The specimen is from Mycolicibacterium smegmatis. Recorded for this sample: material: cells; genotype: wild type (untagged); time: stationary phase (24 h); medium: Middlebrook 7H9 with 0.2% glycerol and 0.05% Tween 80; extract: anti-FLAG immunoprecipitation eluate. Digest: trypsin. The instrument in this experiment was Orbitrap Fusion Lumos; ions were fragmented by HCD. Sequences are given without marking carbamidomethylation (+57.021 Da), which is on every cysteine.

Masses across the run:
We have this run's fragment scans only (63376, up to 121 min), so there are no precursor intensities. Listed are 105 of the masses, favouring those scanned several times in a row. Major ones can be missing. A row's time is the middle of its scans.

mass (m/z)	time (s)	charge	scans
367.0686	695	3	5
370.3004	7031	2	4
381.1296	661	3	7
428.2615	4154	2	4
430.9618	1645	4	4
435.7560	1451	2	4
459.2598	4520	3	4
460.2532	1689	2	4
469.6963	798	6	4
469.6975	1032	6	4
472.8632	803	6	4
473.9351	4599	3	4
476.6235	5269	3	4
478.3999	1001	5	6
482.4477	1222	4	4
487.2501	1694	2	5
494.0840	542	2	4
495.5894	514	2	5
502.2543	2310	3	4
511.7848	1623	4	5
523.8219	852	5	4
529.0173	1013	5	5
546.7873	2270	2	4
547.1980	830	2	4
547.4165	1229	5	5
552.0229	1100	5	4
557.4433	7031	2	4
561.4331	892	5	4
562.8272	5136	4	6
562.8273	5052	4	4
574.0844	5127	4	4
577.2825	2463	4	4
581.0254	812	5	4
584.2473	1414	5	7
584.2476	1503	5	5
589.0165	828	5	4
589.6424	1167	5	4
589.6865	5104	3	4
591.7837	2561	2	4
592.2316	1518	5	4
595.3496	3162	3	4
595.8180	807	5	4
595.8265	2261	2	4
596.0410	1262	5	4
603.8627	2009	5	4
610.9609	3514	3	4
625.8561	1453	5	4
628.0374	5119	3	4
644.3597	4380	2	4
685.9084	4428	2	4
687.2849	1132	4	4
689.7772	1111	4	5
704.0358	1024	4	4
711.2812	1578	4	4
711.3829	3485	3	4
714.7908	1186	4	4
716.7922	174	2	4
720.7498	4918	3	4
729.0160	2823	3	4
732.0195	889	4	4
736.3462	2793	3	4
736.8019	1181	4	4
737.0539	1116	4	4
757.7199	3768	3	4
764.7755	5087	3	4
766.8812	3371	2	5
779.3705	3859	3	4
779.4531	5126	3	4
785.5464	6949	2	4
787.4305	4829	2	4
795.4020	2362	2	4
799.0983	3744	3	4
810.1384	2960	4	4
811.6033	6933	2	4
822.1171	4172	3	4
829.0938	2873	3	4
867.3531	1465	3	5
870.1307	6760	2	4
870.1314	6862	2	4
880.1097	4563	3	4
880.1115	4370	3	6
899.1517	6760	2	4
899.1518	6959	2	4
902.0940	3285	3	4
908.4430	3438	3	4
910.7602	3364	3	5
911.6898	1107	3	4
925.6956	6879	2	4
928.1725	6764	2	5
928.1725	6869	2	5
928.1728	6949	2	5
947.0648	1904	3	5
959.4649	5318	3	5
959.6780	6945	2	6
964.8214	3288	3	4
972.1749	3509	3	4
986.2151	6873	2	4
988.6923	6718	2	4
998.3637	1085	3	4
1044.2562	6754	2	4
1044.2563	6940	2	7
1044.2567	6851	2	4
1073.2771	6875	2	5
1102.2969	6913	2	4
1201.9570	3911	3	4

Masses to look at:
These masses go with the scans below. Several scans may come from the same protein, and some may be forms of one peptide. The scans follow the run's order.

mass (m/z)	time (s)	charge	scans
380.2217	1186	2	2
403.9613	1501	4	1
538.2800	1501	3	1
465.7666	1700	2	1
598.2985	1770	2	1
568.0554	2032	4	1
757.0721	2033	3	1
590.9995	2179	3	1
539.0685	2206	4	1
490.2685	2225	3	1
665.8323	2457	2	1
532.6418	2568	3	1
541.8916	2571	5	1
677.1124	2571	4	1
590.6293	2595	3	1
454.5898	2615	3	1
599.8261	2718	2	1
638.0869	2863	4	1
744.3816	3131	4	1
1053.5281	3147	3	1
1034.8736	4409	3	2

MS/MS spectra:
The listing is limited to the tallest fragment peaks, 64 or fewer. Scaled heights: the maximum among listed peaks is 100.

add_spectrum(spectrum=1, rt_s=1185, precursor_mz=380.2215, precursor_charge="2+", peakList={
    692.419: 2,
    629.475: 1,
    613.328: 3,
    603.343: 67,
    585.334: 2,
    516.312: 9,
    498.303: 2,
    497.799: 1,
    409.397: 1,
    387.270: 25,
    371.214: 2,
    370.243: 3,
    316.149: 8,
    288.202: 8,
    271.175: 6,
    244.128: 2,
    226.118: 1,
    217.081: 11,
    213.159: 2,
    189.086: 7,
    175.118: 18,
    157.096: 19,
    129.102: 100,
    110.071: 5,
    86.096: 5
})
Hits:
1) GVSEVLR 98%
Source protein: Short chain dehydrogenase (MSMEG_1011, A0QR74)
Matched peaks: Imm-L/I (86.096); a2 (129.102); b2 (157.096); y1 (175.118); internal-SE-CO (189.086); internal-VL (213.159); internal-SE (217.081); b3-H2O (226.118); b3 (244.128); y2-NH3 (271.175); y2 (288.202); internal-VSE (316.149); y3-NH3 (370.243); parent-H2O²⁺ (371.214); y3 (387.270); y4-H2O (498.303); y4 (516.312); y5 (603.343)

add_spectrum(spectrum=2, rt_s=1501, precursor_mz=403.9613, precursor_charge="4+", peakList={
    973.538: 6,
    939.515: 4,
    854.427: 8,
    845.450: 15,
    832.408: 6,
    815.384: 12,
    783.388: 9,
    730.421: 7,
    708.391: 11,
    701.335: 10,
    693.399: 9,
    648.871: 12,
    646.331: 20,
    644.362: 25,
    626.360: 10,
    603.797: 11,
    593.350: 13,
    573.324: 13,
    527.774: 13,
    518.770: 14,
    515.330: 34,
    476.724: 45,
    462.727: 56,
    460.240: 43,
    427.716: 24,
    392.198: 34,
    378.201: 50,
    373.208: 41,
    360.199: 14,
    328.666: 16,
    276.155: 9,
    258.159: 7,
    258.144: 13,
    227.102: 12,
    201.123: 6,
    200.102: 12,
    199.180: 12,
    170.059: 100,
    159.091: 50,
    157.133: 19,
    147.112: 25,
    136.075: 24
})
Hits:
1) WVDRFAGHAISPEK 99%
Source protein: Short chain dehydrogenase (MSMEG_1011, A0QR74)
Matched peaks: y1 (147.112); Imm-W (159.091); y2-H2O (258.144); a2 (258.159); y2 (276.155); y3 (373.208); y4 (460.240); b8-NH3²⁺ (476.724); y5 (573.324); y6 (644.362); b7-NH3 (815.384); b7 (832.408)

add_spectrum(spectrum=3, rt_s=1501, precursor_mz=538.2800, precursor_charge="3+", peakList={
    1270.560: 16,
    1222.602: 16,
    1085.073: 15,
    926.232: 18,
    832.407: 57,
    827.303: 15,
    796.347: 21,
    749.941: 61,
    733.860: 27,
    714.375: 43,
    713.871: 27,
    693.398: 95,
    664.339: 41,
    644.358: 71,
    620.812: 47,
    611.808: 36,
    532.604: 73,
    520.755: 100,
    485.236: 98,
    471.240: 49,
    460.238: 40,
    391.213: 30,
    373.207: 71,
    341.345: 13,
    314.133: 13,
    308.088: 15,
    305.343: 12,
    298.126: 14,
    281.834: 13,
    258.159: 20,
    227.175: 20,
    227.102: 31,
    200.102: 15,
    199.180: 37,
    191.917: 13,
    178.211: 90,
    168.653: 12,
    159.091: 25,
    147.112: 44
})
Same neutral mass as scan 2, at another charge and at about the same time. Recurring here: scan 2's b7, y1, y3, y4 and y6.
Hits:
1) WVDRFAGHAISPEK 99%
Source protein: Short chain dehydrogenase (MSMEG_1011, A0QR74)
Matched peaks: y1 (147.112); Imm-W (159.091); internal-PE (227.102); a2 (258.159); internal-SPE (314.133); y3 (373.207); y7²⁺ (391.213); y4 (460.238); b8²⁺ (485.236); b9²⁺ (520.755); parent-NH3³⁺ (532.604); b11-H2O²⁺ (611.808); b11²⁺ (620.812); y6 (644.358); y12²⁺ (664.339); y13²⁺ (713.871); y13²⁺ M+1 (714.375); b13²⁺ (733.860); b7 (832.407); b11-H2O (1222.602)

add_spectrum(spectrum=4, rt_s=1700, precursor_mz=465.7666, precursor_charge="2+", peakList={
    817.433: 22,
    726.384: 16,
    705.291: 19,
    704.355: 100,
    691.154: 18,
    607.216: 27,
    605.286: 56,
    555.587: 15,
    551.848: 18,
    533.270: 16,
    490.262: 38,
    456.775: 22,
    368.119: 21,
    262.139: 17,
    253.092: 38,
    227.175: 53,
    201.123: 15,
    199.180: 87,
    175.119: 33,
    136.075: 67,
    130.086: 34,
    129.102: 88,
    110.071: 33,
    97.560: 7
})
Hits:
1) LLVDSVER 95%
Source protein: FAD-dependent pyridine nucleotide-disulfide oxidoreductase (MSMEI_5293, I7FK86)
Matched peaks: y1 (175.119); a2 (199.180); b2 (227.175); y4 (490.262); y5 (605.286); y6 (704.355); y7 (817.433)

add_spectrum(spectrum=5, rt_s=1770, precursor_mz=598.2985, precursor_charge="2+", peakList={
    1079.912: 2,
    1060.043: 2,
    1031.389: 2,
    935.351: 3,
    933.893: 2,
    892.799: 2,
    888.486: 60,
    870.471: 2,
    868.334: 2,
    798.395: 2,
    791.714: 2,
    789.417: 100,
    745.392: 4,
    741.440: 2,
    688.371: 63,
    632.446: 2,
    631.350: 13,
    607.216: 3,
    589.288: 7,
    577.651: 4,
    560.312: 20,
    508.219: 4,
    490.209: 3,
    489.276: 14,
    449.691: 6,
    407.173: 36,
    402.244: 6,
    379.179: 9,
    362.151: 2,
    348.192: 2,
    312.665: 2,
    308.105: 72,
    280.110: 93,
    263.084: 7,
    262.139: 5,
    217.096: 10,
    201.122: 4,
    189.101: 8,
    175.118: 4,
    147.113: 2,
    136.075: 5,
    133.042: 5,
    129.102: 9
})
Hits:
1) CFVTGAASGIGR 99%
Source protein: Short chain dehydrogenase (MSMEG_1011, A0QR74)
Matched peaks: a1 (133.042); y1 (175.118); internal-VT (201.122); a2 (280.110); b2 (308.105); internal-FVT (348.192); a3 (379.179); y4 (402.244); b3 (407.173); y5 (489.276); b4-H2O (490.209); b4 (508.219); y6 (560.312); parent-H2O²⁺ (589.288); y7 (631.350); y8 (688.371); y9 (789.417); y10-H2O (870.471); y10 (888.486)

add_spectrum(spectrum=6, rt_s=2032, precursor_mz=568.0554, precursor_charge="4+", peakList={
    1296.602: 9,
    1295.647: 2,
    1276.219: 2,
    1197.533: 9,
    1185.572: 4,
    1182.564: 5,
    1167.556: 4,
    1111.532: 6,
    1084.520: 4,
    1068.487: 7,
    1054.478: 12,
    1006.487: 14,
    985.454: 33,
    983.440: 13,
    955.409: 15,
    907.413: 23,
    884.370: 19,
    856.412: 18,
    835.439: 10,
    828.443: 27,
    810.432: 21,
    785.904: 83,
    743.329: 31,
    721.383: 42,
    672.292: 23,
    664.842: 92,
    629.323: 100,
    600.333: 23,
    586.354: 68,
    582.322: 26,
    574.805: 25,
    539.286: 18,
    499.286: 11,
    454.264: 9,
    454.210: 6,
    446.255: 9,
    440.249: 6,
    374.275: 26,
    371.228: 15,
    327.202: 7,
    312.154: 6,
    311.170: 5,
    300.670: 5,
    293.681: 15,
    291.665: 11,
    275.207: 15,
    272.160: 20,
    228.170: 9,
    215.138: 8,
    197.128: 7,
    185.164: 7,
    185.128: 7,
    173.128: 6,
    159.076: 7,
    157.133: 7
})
Hits:
1) TGLVQTVEIAGVDREDPDVKK 99%
Source protein: Short chain dehydrogenase (MSMEG_1011, A0QR74)
Matched peaks: internal-IA-CO (157.133); b2 (159.076); internal-IA (185.128); internal-VK (228.170); b3 (272.160); y2 (275.207); y5²⁺ (293.681); internal-PDV (312.154); b4 (371.228); y3 (374.275); internal-PDVK (440.249); b5 (499.286); b6-H2O (582.322); y5 (586.354); b6 (600.333); y11²⁺ (629.323); y12²⁺ (664.842); y13²⁺ (721.383); y14²⁺ (785.904); b8-H2O (810.432); b8 (828.443); y15²⁺ (835.439); y9-NH3 (1084.520)

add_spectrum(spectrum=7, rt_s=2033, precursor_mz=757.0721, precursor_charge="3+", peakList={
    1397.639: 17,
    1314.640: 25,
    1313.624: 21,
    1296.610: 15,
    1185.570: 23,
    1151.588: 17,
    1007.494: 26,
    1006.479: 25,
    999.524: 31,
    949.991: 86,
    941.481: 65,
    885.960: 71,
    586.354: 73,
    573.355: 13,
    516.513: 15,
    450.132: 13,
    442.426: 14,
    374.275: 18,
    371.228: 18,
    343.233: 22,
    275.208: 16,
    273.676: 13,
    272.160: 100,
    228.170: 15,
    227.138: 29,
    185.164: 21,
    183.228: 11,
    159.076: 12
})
The same neutral mass as scan 6, at another charge and at about the same time. Shared peaks include that scan's b2, b3, b4, y2, y3 and y5.
Hits:
1) TGLVQTVEIAGVDREDPDVKK 90%
Source protein: Short chain dehydrogenase (MSMEG_1011, A0QR74)
Matched peaks: b2 (159.076); internal-VK (228.170); b3 (272.160); y2 (275.208); a4 (343.233); b4 (371.228); y3 (374.275); y5 (586.354); y16²⁺ (885.960); y17-NH3²⁺ (941.481); y17²⁺ (949.991); y18²⁺ (999.524)

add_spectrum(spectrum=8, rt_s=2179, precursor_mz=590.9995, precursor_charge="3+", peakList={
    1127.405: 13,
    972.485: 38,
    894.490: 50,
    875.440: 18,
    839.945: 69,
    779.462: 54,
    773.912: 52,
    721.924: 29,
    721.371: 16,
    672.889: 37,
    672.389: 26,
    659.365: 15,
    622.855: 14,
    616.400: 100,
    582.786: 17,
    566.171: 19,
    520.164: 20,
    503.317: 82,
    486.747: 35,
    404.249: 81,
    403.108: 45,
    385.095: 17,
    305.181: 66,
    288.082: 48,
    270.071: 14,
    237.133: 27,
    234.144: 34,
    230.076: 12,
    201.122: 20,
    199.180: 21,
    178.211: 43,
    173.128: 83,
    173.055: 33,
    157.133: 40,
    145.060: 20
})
Hits:
1) DNVVVAQNLTVSSLRR 85%
2) something unlisted 15%
Source protein: Translation initiation factor IF-2 (infB, I7FJV9)
Matched peaks: b2 (230.076); y11²⁺ (622.855); y12²⁺ (672.389); y12²⁺ M+1 (672.889); y13²⁺ (721.924)
Probably co-isolated: DGDDYLVVASK/2 at m/z 591.29, with b2 (173.055); y2 (234.144); b3 (288.082); y3 (305.181); b4 (403.108); y4 (404.249); y5 (503.317); b5 (566.171); y6 (616.400); y7 (779.462); y8 (894.490)

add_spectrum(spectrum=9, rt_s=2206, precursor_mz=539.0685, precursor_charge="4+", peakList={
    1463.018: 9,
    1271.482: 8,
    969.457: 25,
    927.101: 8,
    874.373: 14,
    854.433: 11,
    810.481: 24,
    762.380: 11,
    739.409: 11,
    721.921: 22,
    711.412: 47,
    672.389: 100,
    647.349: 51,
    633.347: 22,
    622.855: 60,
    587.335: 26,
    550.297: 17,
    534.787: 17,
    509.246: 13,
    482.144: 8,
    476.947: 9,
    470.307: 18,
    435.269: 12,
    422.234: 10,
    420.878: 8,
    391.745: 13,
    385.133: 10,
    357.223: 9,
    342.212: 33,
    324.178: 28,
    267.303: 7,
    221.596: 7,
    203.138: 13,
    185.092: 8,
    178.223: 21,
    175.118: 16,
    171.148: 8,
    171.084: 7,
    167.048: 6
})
Relative to scan 8, this peptide measures about 382.27 Da heavier. Recurring here: scan 8's y11²⁺, y12²⁺ and y13²⁺.
Hits:
1) LLRDNVVVAQNLTVSSLRR 90%
Source protein: Translation initiation factor IF-2 (infB, I7FJV9)
Matched peaks: y1 (175.118); y10²⁺ (587.335); y11²⁺ (622.855); y12²⁺ (672.389); b6 (711.412); y13²⁺ (721.921); b7 (810.481)
Probably co-isolated: TRVIGPDDDPDFLR/3 at m/z 539.27, with b3 (357.223); y3 (435.269); b4 (470.307); y4 (550.297); y5 (647.349); b7 (739.409); y6 (762.380); b8 (854.433); b9 (969.457)

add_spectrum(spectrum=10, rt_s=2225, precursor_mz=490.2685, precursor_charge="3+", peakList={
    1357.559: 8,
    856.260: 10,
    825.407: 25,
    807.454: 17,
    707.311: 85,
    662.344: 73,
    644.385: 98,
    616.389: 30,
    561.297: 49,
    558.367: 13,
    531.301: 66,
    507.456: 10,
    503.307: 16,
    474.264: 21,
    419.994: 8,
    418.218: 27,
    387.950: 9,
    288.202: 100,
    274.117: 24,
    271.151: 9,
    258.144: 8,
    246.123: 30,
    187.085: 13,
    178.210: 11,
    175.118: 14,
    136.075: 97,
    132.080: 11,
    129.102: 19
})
Hits:
1) NRFLIYTSADIR 99%
Source protein: Short chain dehydrogenase (MSMEG_1011, A0QR74)
Matched peaks: Imm-Y (136.075); y1 (175.118); b2 (271.151); y2 (288.202); b3 (418.218); y4 (474.264); a4 (503.307); b4 (531.301); y5 (561.297); a5 (616.389); b5 (644.385); y6 (662.344); b6 (807.454); y7 (825.407)

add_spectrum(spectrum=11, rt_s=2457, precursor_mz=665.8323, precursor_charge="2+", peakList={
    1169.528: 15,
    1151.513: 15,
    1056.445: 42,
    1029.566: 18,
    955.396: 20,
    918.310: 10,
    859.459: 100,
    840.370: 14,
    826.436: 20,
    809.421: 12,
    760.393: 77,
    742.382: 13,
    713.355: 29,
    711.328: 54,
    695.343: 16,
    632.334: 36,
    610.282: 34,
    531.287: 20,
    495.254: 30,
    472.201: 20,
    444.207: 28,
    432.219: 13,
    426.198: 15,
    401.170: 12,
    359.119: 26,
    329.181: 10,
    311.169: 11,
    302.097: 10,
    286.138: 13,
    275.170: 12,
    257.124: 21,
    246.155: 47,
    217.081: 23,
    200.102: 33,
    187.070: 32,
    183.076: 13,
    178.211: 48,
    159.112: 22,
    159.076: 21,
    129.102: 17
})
Hits:
1) DADGLVQTVADAR 99%
Source protein: Short chain dehydrogenase (MSMEG_1011, A0QR74)
Matched peaks: a2 (159.076); b2 (187.070); y2 (246.155); internal-DGL (286.138); b3 (302.097); internal-VQT-H2O (311.169); internal-VQT (329.181); b4 (359.119); y4 (432.219); a5 (444.207); b5 (472.201); y5 (531.287); y6 (632.334); y7-H2O (742.382); y7 (760.393); y8 (859.459); y10 (1029.566)

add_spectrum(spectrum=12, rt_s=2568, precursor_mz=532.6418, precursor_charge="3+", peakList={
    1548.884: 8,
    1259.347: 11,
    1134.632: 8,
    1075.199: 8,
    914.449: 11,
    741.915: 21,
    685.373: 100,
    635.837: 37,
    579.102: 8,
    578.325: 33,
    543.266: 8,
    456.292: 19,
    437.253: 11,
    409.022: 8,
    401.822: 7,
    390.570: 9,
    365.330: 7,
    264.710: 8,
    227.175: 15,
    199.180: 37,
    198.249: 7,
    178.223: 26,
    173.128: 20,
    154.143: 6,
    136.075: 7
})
Hits:
1) LLVDSVERIDAPIR 90%
Source protein: FAD-dependent pyridine nucleotide-disulfide oxidoreductase (MSMEI_5293, I7FK86)
Matched peaks: a2 (199.180); b2 (227.175); y4 (456.292); y10²⁺ (578.325); y11²⁺ (635.837); y12²⁺ (685.373); y13²⁺ (741.915)

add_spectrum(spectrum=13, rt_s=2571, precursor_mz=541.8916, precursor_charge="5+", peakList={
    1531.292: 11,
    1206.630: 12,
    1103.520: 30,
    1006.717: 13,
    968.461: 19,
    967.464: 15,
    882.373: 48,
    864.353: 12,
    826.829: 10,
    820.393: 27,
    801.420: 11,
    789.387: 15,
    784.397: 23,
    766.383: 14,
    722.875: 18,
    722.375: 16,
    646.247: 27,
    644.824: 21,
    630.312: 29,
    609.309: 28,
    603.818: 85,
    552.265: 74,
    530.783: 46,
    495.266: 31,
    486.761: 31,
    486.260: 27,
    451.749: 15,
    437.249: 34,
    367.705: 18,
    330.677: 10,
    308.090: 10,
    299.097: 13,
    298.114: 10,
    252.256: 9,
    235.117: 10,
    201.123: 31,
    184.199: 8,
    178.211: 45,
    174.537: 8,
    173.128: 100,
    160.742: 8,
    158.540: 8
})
Hits:
1) RGGHLVNVSSAAGLVALPWHGAYSASK 60%
2) something unlisted 40%
Source protein: Short chain dehydrogenase (MSMEG_1011, A0QR74), if the peptide is right
Matched peaks: b7²⁺ (367.705); b9-H2O²⁺ (451.749); b10-H2O²⁺ (495.266); b11-H2O²⁺ (530.783); y10²⁺ (552.265); b13²⁺ (603.818); y8 (820.393); y10 (1103.520); b13 (1206.630)

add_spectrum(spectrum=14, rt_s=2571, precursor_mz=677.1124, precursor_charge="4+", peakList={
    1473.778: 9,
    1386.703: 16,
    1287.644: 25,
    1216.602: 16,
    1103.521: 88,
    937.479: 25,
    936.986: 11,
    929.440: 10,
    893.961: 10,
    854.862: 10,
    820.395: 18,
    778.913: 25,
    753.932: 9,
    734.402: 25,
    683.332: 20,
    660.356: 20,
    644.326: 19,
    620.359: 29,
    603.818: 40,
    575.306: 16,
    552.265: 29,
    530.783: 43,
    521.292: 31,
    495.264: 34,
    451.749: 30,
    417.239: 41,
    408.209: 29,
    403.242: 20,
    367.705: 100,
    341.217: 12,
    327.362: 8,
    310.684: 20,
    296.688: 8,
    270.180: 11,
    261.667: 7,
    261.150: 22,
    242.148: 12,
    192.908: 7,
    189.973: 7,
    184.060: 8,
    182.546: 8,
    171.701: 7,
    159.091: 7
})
Hits:
1) RGGHLVNVSSAAGLVALPWHGAYSASK 99%
Source protein: Short chain dehydrogenase (MSMEG_1011, A0QR74)
Matched peaks: Imm-W (159.091); internal-AGL (242.148); b5²⁺ (261.150); internal-GLV (270.180); b6²⁺ (310.684); internal-AGLV (341.217); b7²⁺ (367.705); b4 (408.209); b8²⁺ (417.239); b9-H2O²⁺ (451.749); b10-H2O²⁺ (495.264); b5 (521.292); b11-H2O²⁺ (530.783); y10²⁺ (552.265); b12²⁺ (575.306); b13²⁺ (603.818); b6 (620.359); y12²⁺ (644.326); b14²⁺ (660.356); y7 (683.332); b7 (734.402); y15²⁺ (778.913); y8 (820.395); y19²⁺ (936.986); y10 (1103.521); y11 (1216.602); y12 (1287.644); y13 (1386.703)

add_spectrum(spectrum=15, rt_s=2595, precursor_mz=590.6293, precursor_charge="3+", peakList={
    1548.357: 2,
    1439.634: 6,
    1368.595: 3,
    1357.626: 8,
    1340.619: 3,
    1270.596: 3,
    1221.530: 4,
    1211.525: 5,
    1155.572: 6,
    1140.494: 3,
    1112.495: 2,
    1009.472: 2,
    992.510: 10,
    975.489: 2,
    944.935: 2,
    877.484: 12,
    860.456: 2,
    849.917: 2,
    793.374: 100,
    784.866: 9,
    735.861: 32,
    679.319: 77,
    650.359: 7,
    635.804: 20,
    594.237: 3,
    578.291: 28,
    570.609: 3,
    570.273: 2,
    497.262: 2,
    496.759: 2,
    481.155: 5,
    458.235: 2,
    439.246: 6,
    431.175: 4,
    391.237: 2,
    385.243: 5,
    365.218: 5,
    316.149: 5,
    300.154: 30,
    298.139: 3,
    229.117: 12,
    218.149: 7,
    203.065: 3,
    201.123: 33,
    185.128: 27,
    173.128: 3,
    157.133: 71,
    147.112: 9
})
Hits:
1) ALDISDYDQVREFAK 99%
Source protein: Short chain dehydrogenase (MSMEG_1011, A0QR74)
Matched peaks: y1 (147.112); a2 (157.133); b2 (185.128); y2-NH3 (201.123); internal-SD (203.065); y2 (218.149); internal-LD (229.117); internal-DIS-H2O (298.139); b3 (300.154); internal-DIS (316.149); y3 (365.218); internal-DISD (431.175); y7²⁺ (439.246); internal-SDYD (481.155); y8²⁺ (496.759); y8²⁺ M+1 (497.262); y9²⁺ (578.291); y10²⁺ (635.804); y5 (650.359); y11²⁺ (679.319); y12²⁺ (735.861); y13-NH3²⁺ (784.866); y13²⁺ (793.374); y14²⁺ (849.917); y7-NH3 (860.456); y7 (877.484); y8-NH3 (975.489); y8 (992.510); y9 (1155.572); y10 (1270.596); y11 (1357.626)

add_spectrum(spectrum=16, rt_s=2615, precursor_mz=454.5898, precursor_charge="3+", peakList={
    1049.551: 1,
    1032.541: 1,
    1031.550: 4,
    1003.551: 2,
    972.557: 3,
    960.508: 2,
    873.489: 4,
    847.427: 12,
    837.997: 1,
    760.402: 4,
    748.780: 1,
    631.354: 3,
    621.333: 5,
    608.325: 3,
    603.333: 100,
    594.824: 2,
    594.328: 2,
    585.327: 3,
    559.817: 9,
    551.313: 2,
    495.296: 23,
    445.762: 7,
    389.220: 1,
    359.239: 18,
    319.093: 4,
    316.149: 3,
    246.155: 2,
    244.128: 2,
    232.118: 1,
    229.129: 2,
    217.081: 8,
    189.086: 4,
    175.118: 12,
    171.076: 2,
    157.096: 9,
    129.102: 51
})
Against scan 1, the neutral mass is about 602.32 Da heavier. Shared peaks include scan 1's b2, b3 and y1.
Hits:
1) GVSEVLRFDLAR 99%
Source protein: Short chain dehydrogenase (MSMEG_1011, A0QR74)
Matched peaks: a2 (129.102); b2 (157.096); y1 (175.118); internal-SE-CO (189.086); internal-SE (217.081); y2-NH3 (229.129); b3 (244.128); y2 (246.155); internal-VSE (316.149); y3 (359.239); y6²⁺ (389.220); y7²⁺ (445.762); y8²⁺ (495.296); y9²⁺ (559.817); b6 (585.327); b11²⁺ (594.328); y10-NH3²⁺ (594.824); y10²⁺ (603.333); y5 (621.333); y6-NH3 (760.402); y7-NH3 (873.489); y8-NH3 (972.557)

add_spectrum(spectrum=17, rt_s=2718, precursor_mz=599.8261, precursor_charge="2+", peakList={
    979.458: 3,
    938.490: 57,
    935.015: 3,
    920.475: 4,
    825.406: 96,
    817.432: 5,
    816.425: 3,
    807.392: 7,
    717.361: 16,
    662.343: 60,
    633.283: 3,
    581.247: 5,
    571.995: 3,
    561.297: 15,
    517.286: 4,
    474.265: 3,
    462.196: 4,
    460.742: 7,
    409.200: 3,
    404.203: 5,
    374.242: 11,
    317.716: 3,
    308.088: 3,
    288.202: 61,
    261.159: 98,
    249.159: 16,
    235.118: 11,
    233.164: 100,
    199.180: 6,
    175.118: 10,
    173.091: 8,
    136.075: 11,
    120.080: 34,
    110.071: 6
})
Compared with scan 10, the neutral mass is about 270.15 Da lighter. Shared peaks include scan 10's y1, y2, y4, y5, y6 and y7. Moved by the same mass: scan 10's b4 to 261.159 (b2 here), b5 to 374.242 (b3 here).
Hits:
1) FLIYTSADIR 99%
Source protein: Short chain dehydrogenase (MSMEG_1011, A0QR74)
Matched peaks: Imm-F (120.080); Imm-Y (136.075); y1 (175.118); a2 (233.164); b2 (261.159); y2 (288.202); b3 (374.242); y7-H2O²⁺ (404.203); y8-H2O²⁺ (460.742); y4 (474.265); y9-H2O²⁺ (517.286); y5 (561.297); y6 (662.343); y7-H2O (807.392); y7 (825.406); y8-H2O (920.475); y8 (938.490)

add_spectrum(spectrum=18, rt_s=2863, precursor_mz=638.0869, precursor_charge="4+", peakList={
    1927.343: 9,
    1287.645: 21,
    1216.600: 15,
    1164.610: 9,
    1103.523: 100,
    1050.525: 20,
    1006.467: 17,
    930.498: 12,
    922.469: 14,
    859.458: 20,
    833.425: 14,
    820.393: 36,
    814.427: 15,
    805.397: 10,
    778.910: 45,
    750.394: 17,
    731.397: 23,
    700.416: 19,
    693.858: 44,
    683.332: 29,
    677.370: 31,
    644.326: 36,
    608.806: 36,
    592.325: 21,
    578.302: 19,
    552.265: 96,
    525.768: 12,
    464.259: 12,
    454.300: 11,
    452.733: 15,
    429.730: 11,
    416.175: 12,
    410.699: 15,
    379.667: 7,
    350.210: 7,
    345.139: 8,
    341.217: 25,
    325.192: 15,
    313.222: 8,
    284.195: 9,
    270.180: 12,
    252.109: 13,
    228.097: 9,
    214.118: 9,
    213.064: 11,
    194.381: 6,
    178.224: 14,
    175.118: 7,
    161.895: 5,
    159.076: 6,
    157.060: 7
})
Compared with scan 14, this peptide measures about 156.10 Da lighter. Recurring here: that scan's y7, y8, y10, y10²⁺, y11, y12, y12²⁺ and y15²⁺. Shifted by that mass, divided by the ion's charge: that scan's b4 to 252.109 (b3 here), b6 to 464.259 (b5 here), b7 to 578.302 (b6 here), b13²⁺ to 525.768 (b12²⁺ here).
Hits:
1) GGHLVNVSSAAGLVALPWHGAYSASK 99%
Source protein: Short chain dehydrogenase (MSMEG_1011, A0QR74)
Matched peaks: internal-SA (159.076); internal-VN (214.118); b3 (252.109); internal-GLV (270.180); internal-LVA (284.195); internal-AGLV (341.217); y8²⁺ (410.699); b10-H2O²⁺ (452.733); b5 (464.259); b12²⁺ (525.768); y10²⁺ (552.265); b6 (578.302); y11²⁺ (608.806); y12²⁺ (644.326); b7 (677.370); y7 (683.332); y13²⁺ (693.858); y14²⁺ (750.394); y15²⁺ (778.910); y16²⁺ (814.427); y8 (820.393); b9-H2O (833.425); b10 (922.469); y9 (1006.467); b12 (1050.525); y10 (1103.523); y11 (1216.600); y12 (1287.645)

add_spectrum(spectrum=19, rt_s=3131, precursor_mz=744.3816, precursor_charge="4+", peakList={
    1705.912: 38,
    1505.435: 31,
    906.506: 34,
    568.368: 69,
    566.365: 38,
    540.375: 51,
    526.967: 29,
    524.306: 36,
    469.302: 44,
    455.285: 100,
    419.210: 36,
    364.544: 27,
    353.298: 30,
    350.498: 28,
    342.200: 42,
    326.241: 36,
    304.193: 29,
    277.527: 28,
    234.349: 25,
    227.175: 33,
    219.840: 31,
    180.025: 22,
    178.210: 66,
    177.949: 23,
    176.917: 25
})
Hits: no reliable match

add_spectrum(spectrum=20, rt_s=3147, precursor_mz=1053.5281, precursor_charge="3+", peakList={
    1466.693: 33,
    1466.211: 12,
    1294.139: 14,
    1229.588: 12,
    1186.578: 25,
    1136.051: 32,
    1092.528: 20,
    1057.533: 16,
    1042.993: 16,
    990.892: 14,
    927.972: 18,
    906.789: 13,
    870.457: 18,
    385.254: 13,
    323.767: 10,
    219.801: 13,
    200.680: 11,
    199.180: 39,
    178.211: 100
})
Hits:
1) LITDETLTSVDDDRIVAAGDCASPSGIPLR as its M+1 isotope 90%
Source protein: FAD-dependent pyridine nucleotide-disulfide oxidoreductase (MSMEI_5293, I7FK86)
Matched peaks: a2 (199.180); y3 (385.254); y17²⁺ (870.457); y18²⁺ (927.972); y20²⁺ (1042.993); y10 (1057.533); y21²⁺ (1092.528); y22²⁺ (1136.051); y23²⁺ (1186.578); y12 (1229.588); y28²⁺ (1466.211)

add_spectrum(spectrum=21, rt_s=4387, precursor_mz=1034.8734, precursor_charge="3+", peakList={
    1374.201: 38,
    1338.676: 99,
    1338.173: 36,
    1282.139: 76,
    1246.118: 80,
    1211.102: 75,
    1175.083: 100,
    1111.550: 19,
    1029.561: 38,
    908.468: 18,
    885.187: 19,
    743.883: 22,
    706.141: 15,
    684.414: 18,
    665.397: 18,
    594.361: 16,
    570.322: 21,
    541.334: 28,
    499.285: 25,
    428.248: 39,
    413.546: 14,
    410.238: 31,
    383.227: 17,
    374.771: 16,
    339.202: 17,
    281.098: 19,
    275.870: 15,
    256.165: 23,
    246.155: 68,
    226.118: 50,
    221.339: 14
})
Hits:
1) ATALALAAAGAELYLTDRDADGLVQTVADAR 90%
Source protein: Short chain dehydrogenase (MSMEG_1011, A0QR74)
Matched peaks: b3-H2O (226.118); y2 (246.155); internal-ALA (256.165); b4-H2O (339.202); b5-H2O (410.238); b5 (428.248); b6 (541.334); b7-H2O (594.361); b8-H2O (665.397); y14²⁺ (743.883); y17²⁺ (908.468); y10 (1029.561); y22²⁺ (1175.083); y24²⁺ (1246.118); y26²⁺ (1338.173); y26²⁺ M+1 (1338.676)

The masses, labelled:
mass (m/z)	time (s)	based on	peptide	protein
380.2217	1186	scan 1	GVSEVLR	Short chain dehydrogenase (A0QR74)
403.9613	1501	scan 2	WVDRFAGHAISPEK	Short chain dehydrogenase (A0QR74)
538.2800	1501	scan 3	WVDRFAGHAISPEK	Short chain dehydrogenase (A0QR74)
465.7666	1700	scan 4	LLVDSVER	FAD-dependent pyridine nucleotide-disulfide oxidoreductase (I7FK86)
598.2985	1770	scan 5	CFVTGAASGIGR	Short chain dehydrogenase (A0QR74)
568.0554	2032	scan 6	TGLVQTVEIAGVDREDPDVKK	Short chain dehydrogenase (A0QR74)
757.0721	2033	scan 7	TGLVQTVEIAGVDREDPDVKK	Short chain dehydrogenase (A0QR74)
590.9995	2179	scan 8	DNVVVAQNLTVSSLRR	infB
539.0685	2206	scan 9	LLRDNVVVAQNLTVSSLRR	infB
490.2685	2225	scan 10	NRFLIYTSADIR	Short chain dehydrogenase (A0QR74)
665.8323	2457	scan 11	DADGLVQTVADAR	Short chain dehydrogenase (A0QR74)
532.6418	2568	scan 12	LLVDSVERIDAPIR	FAD-dependent pyridine nucleotide-disulfide oxidoreductase (I7FK86)
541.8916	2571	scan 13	RGGHLVNVSSAAGLVALPWHGAYSASK (uncertain)	Short chain dehydrogenase (A0QR74), if the peptide is right
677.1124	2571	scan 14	RGGHLVNVSSAAGLVALPWHGAYSASK	Short chain dehydrogenase (A0QR74)
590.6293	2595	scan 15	ALDISDYDQVREFAK	Short chain dehydrogenase (A0QR74)
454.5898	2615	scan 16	GVSEVLRFDLAR	Short chain dehydrogenase (A0QR74)
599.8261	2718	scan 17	FLIYTSADIR	Short chain dehydrogenase (A0QR74)
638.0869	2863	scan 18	GGHLVNVSSAAGLVALPWHGAYSASK	Short chain dehydrogenase (A0QR74)
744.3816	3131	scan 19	unassigned	-
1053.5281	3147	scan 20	LITDETLTSVDDDRIVAAGDCASPSGIPLR as its M+1 isotope	FAD-dependent pyridine nucleotide-disulfide oxidoreductase (I7FK86)
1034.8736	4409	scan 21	ATALALAAAGAELYLTDRDADGLVQTVADAR	Short chain dehydrogenase (A0QR74)

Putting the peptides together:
- Scans 1, 2, 3, 5, 6, 7, 10, 11, 14, 15, 16, 17, 18 and 21: 12 peptides of Short chain dehydrogenase (MSMEG_1011, A0QR74). These scans cover residues 12-54, 65-79, 138-164, 169-180, 195-229 and 241-252 of its 287 residues. Scan 13 may belong here too.
- Scans 4, 12 and 20: 3 peptides of FAD-dependent pyridine nucleotide-disulfide oxidoreductase (MSMEI_5293, I7FK86). These scans cover residues 71-84 and 252-281 of its 397 residues.
- Scans 8 and 9: 2 peptides of Translation initiation factor IF-2 (infB, I7FJV9). These scans cover residues 876-894 of its 934 residues.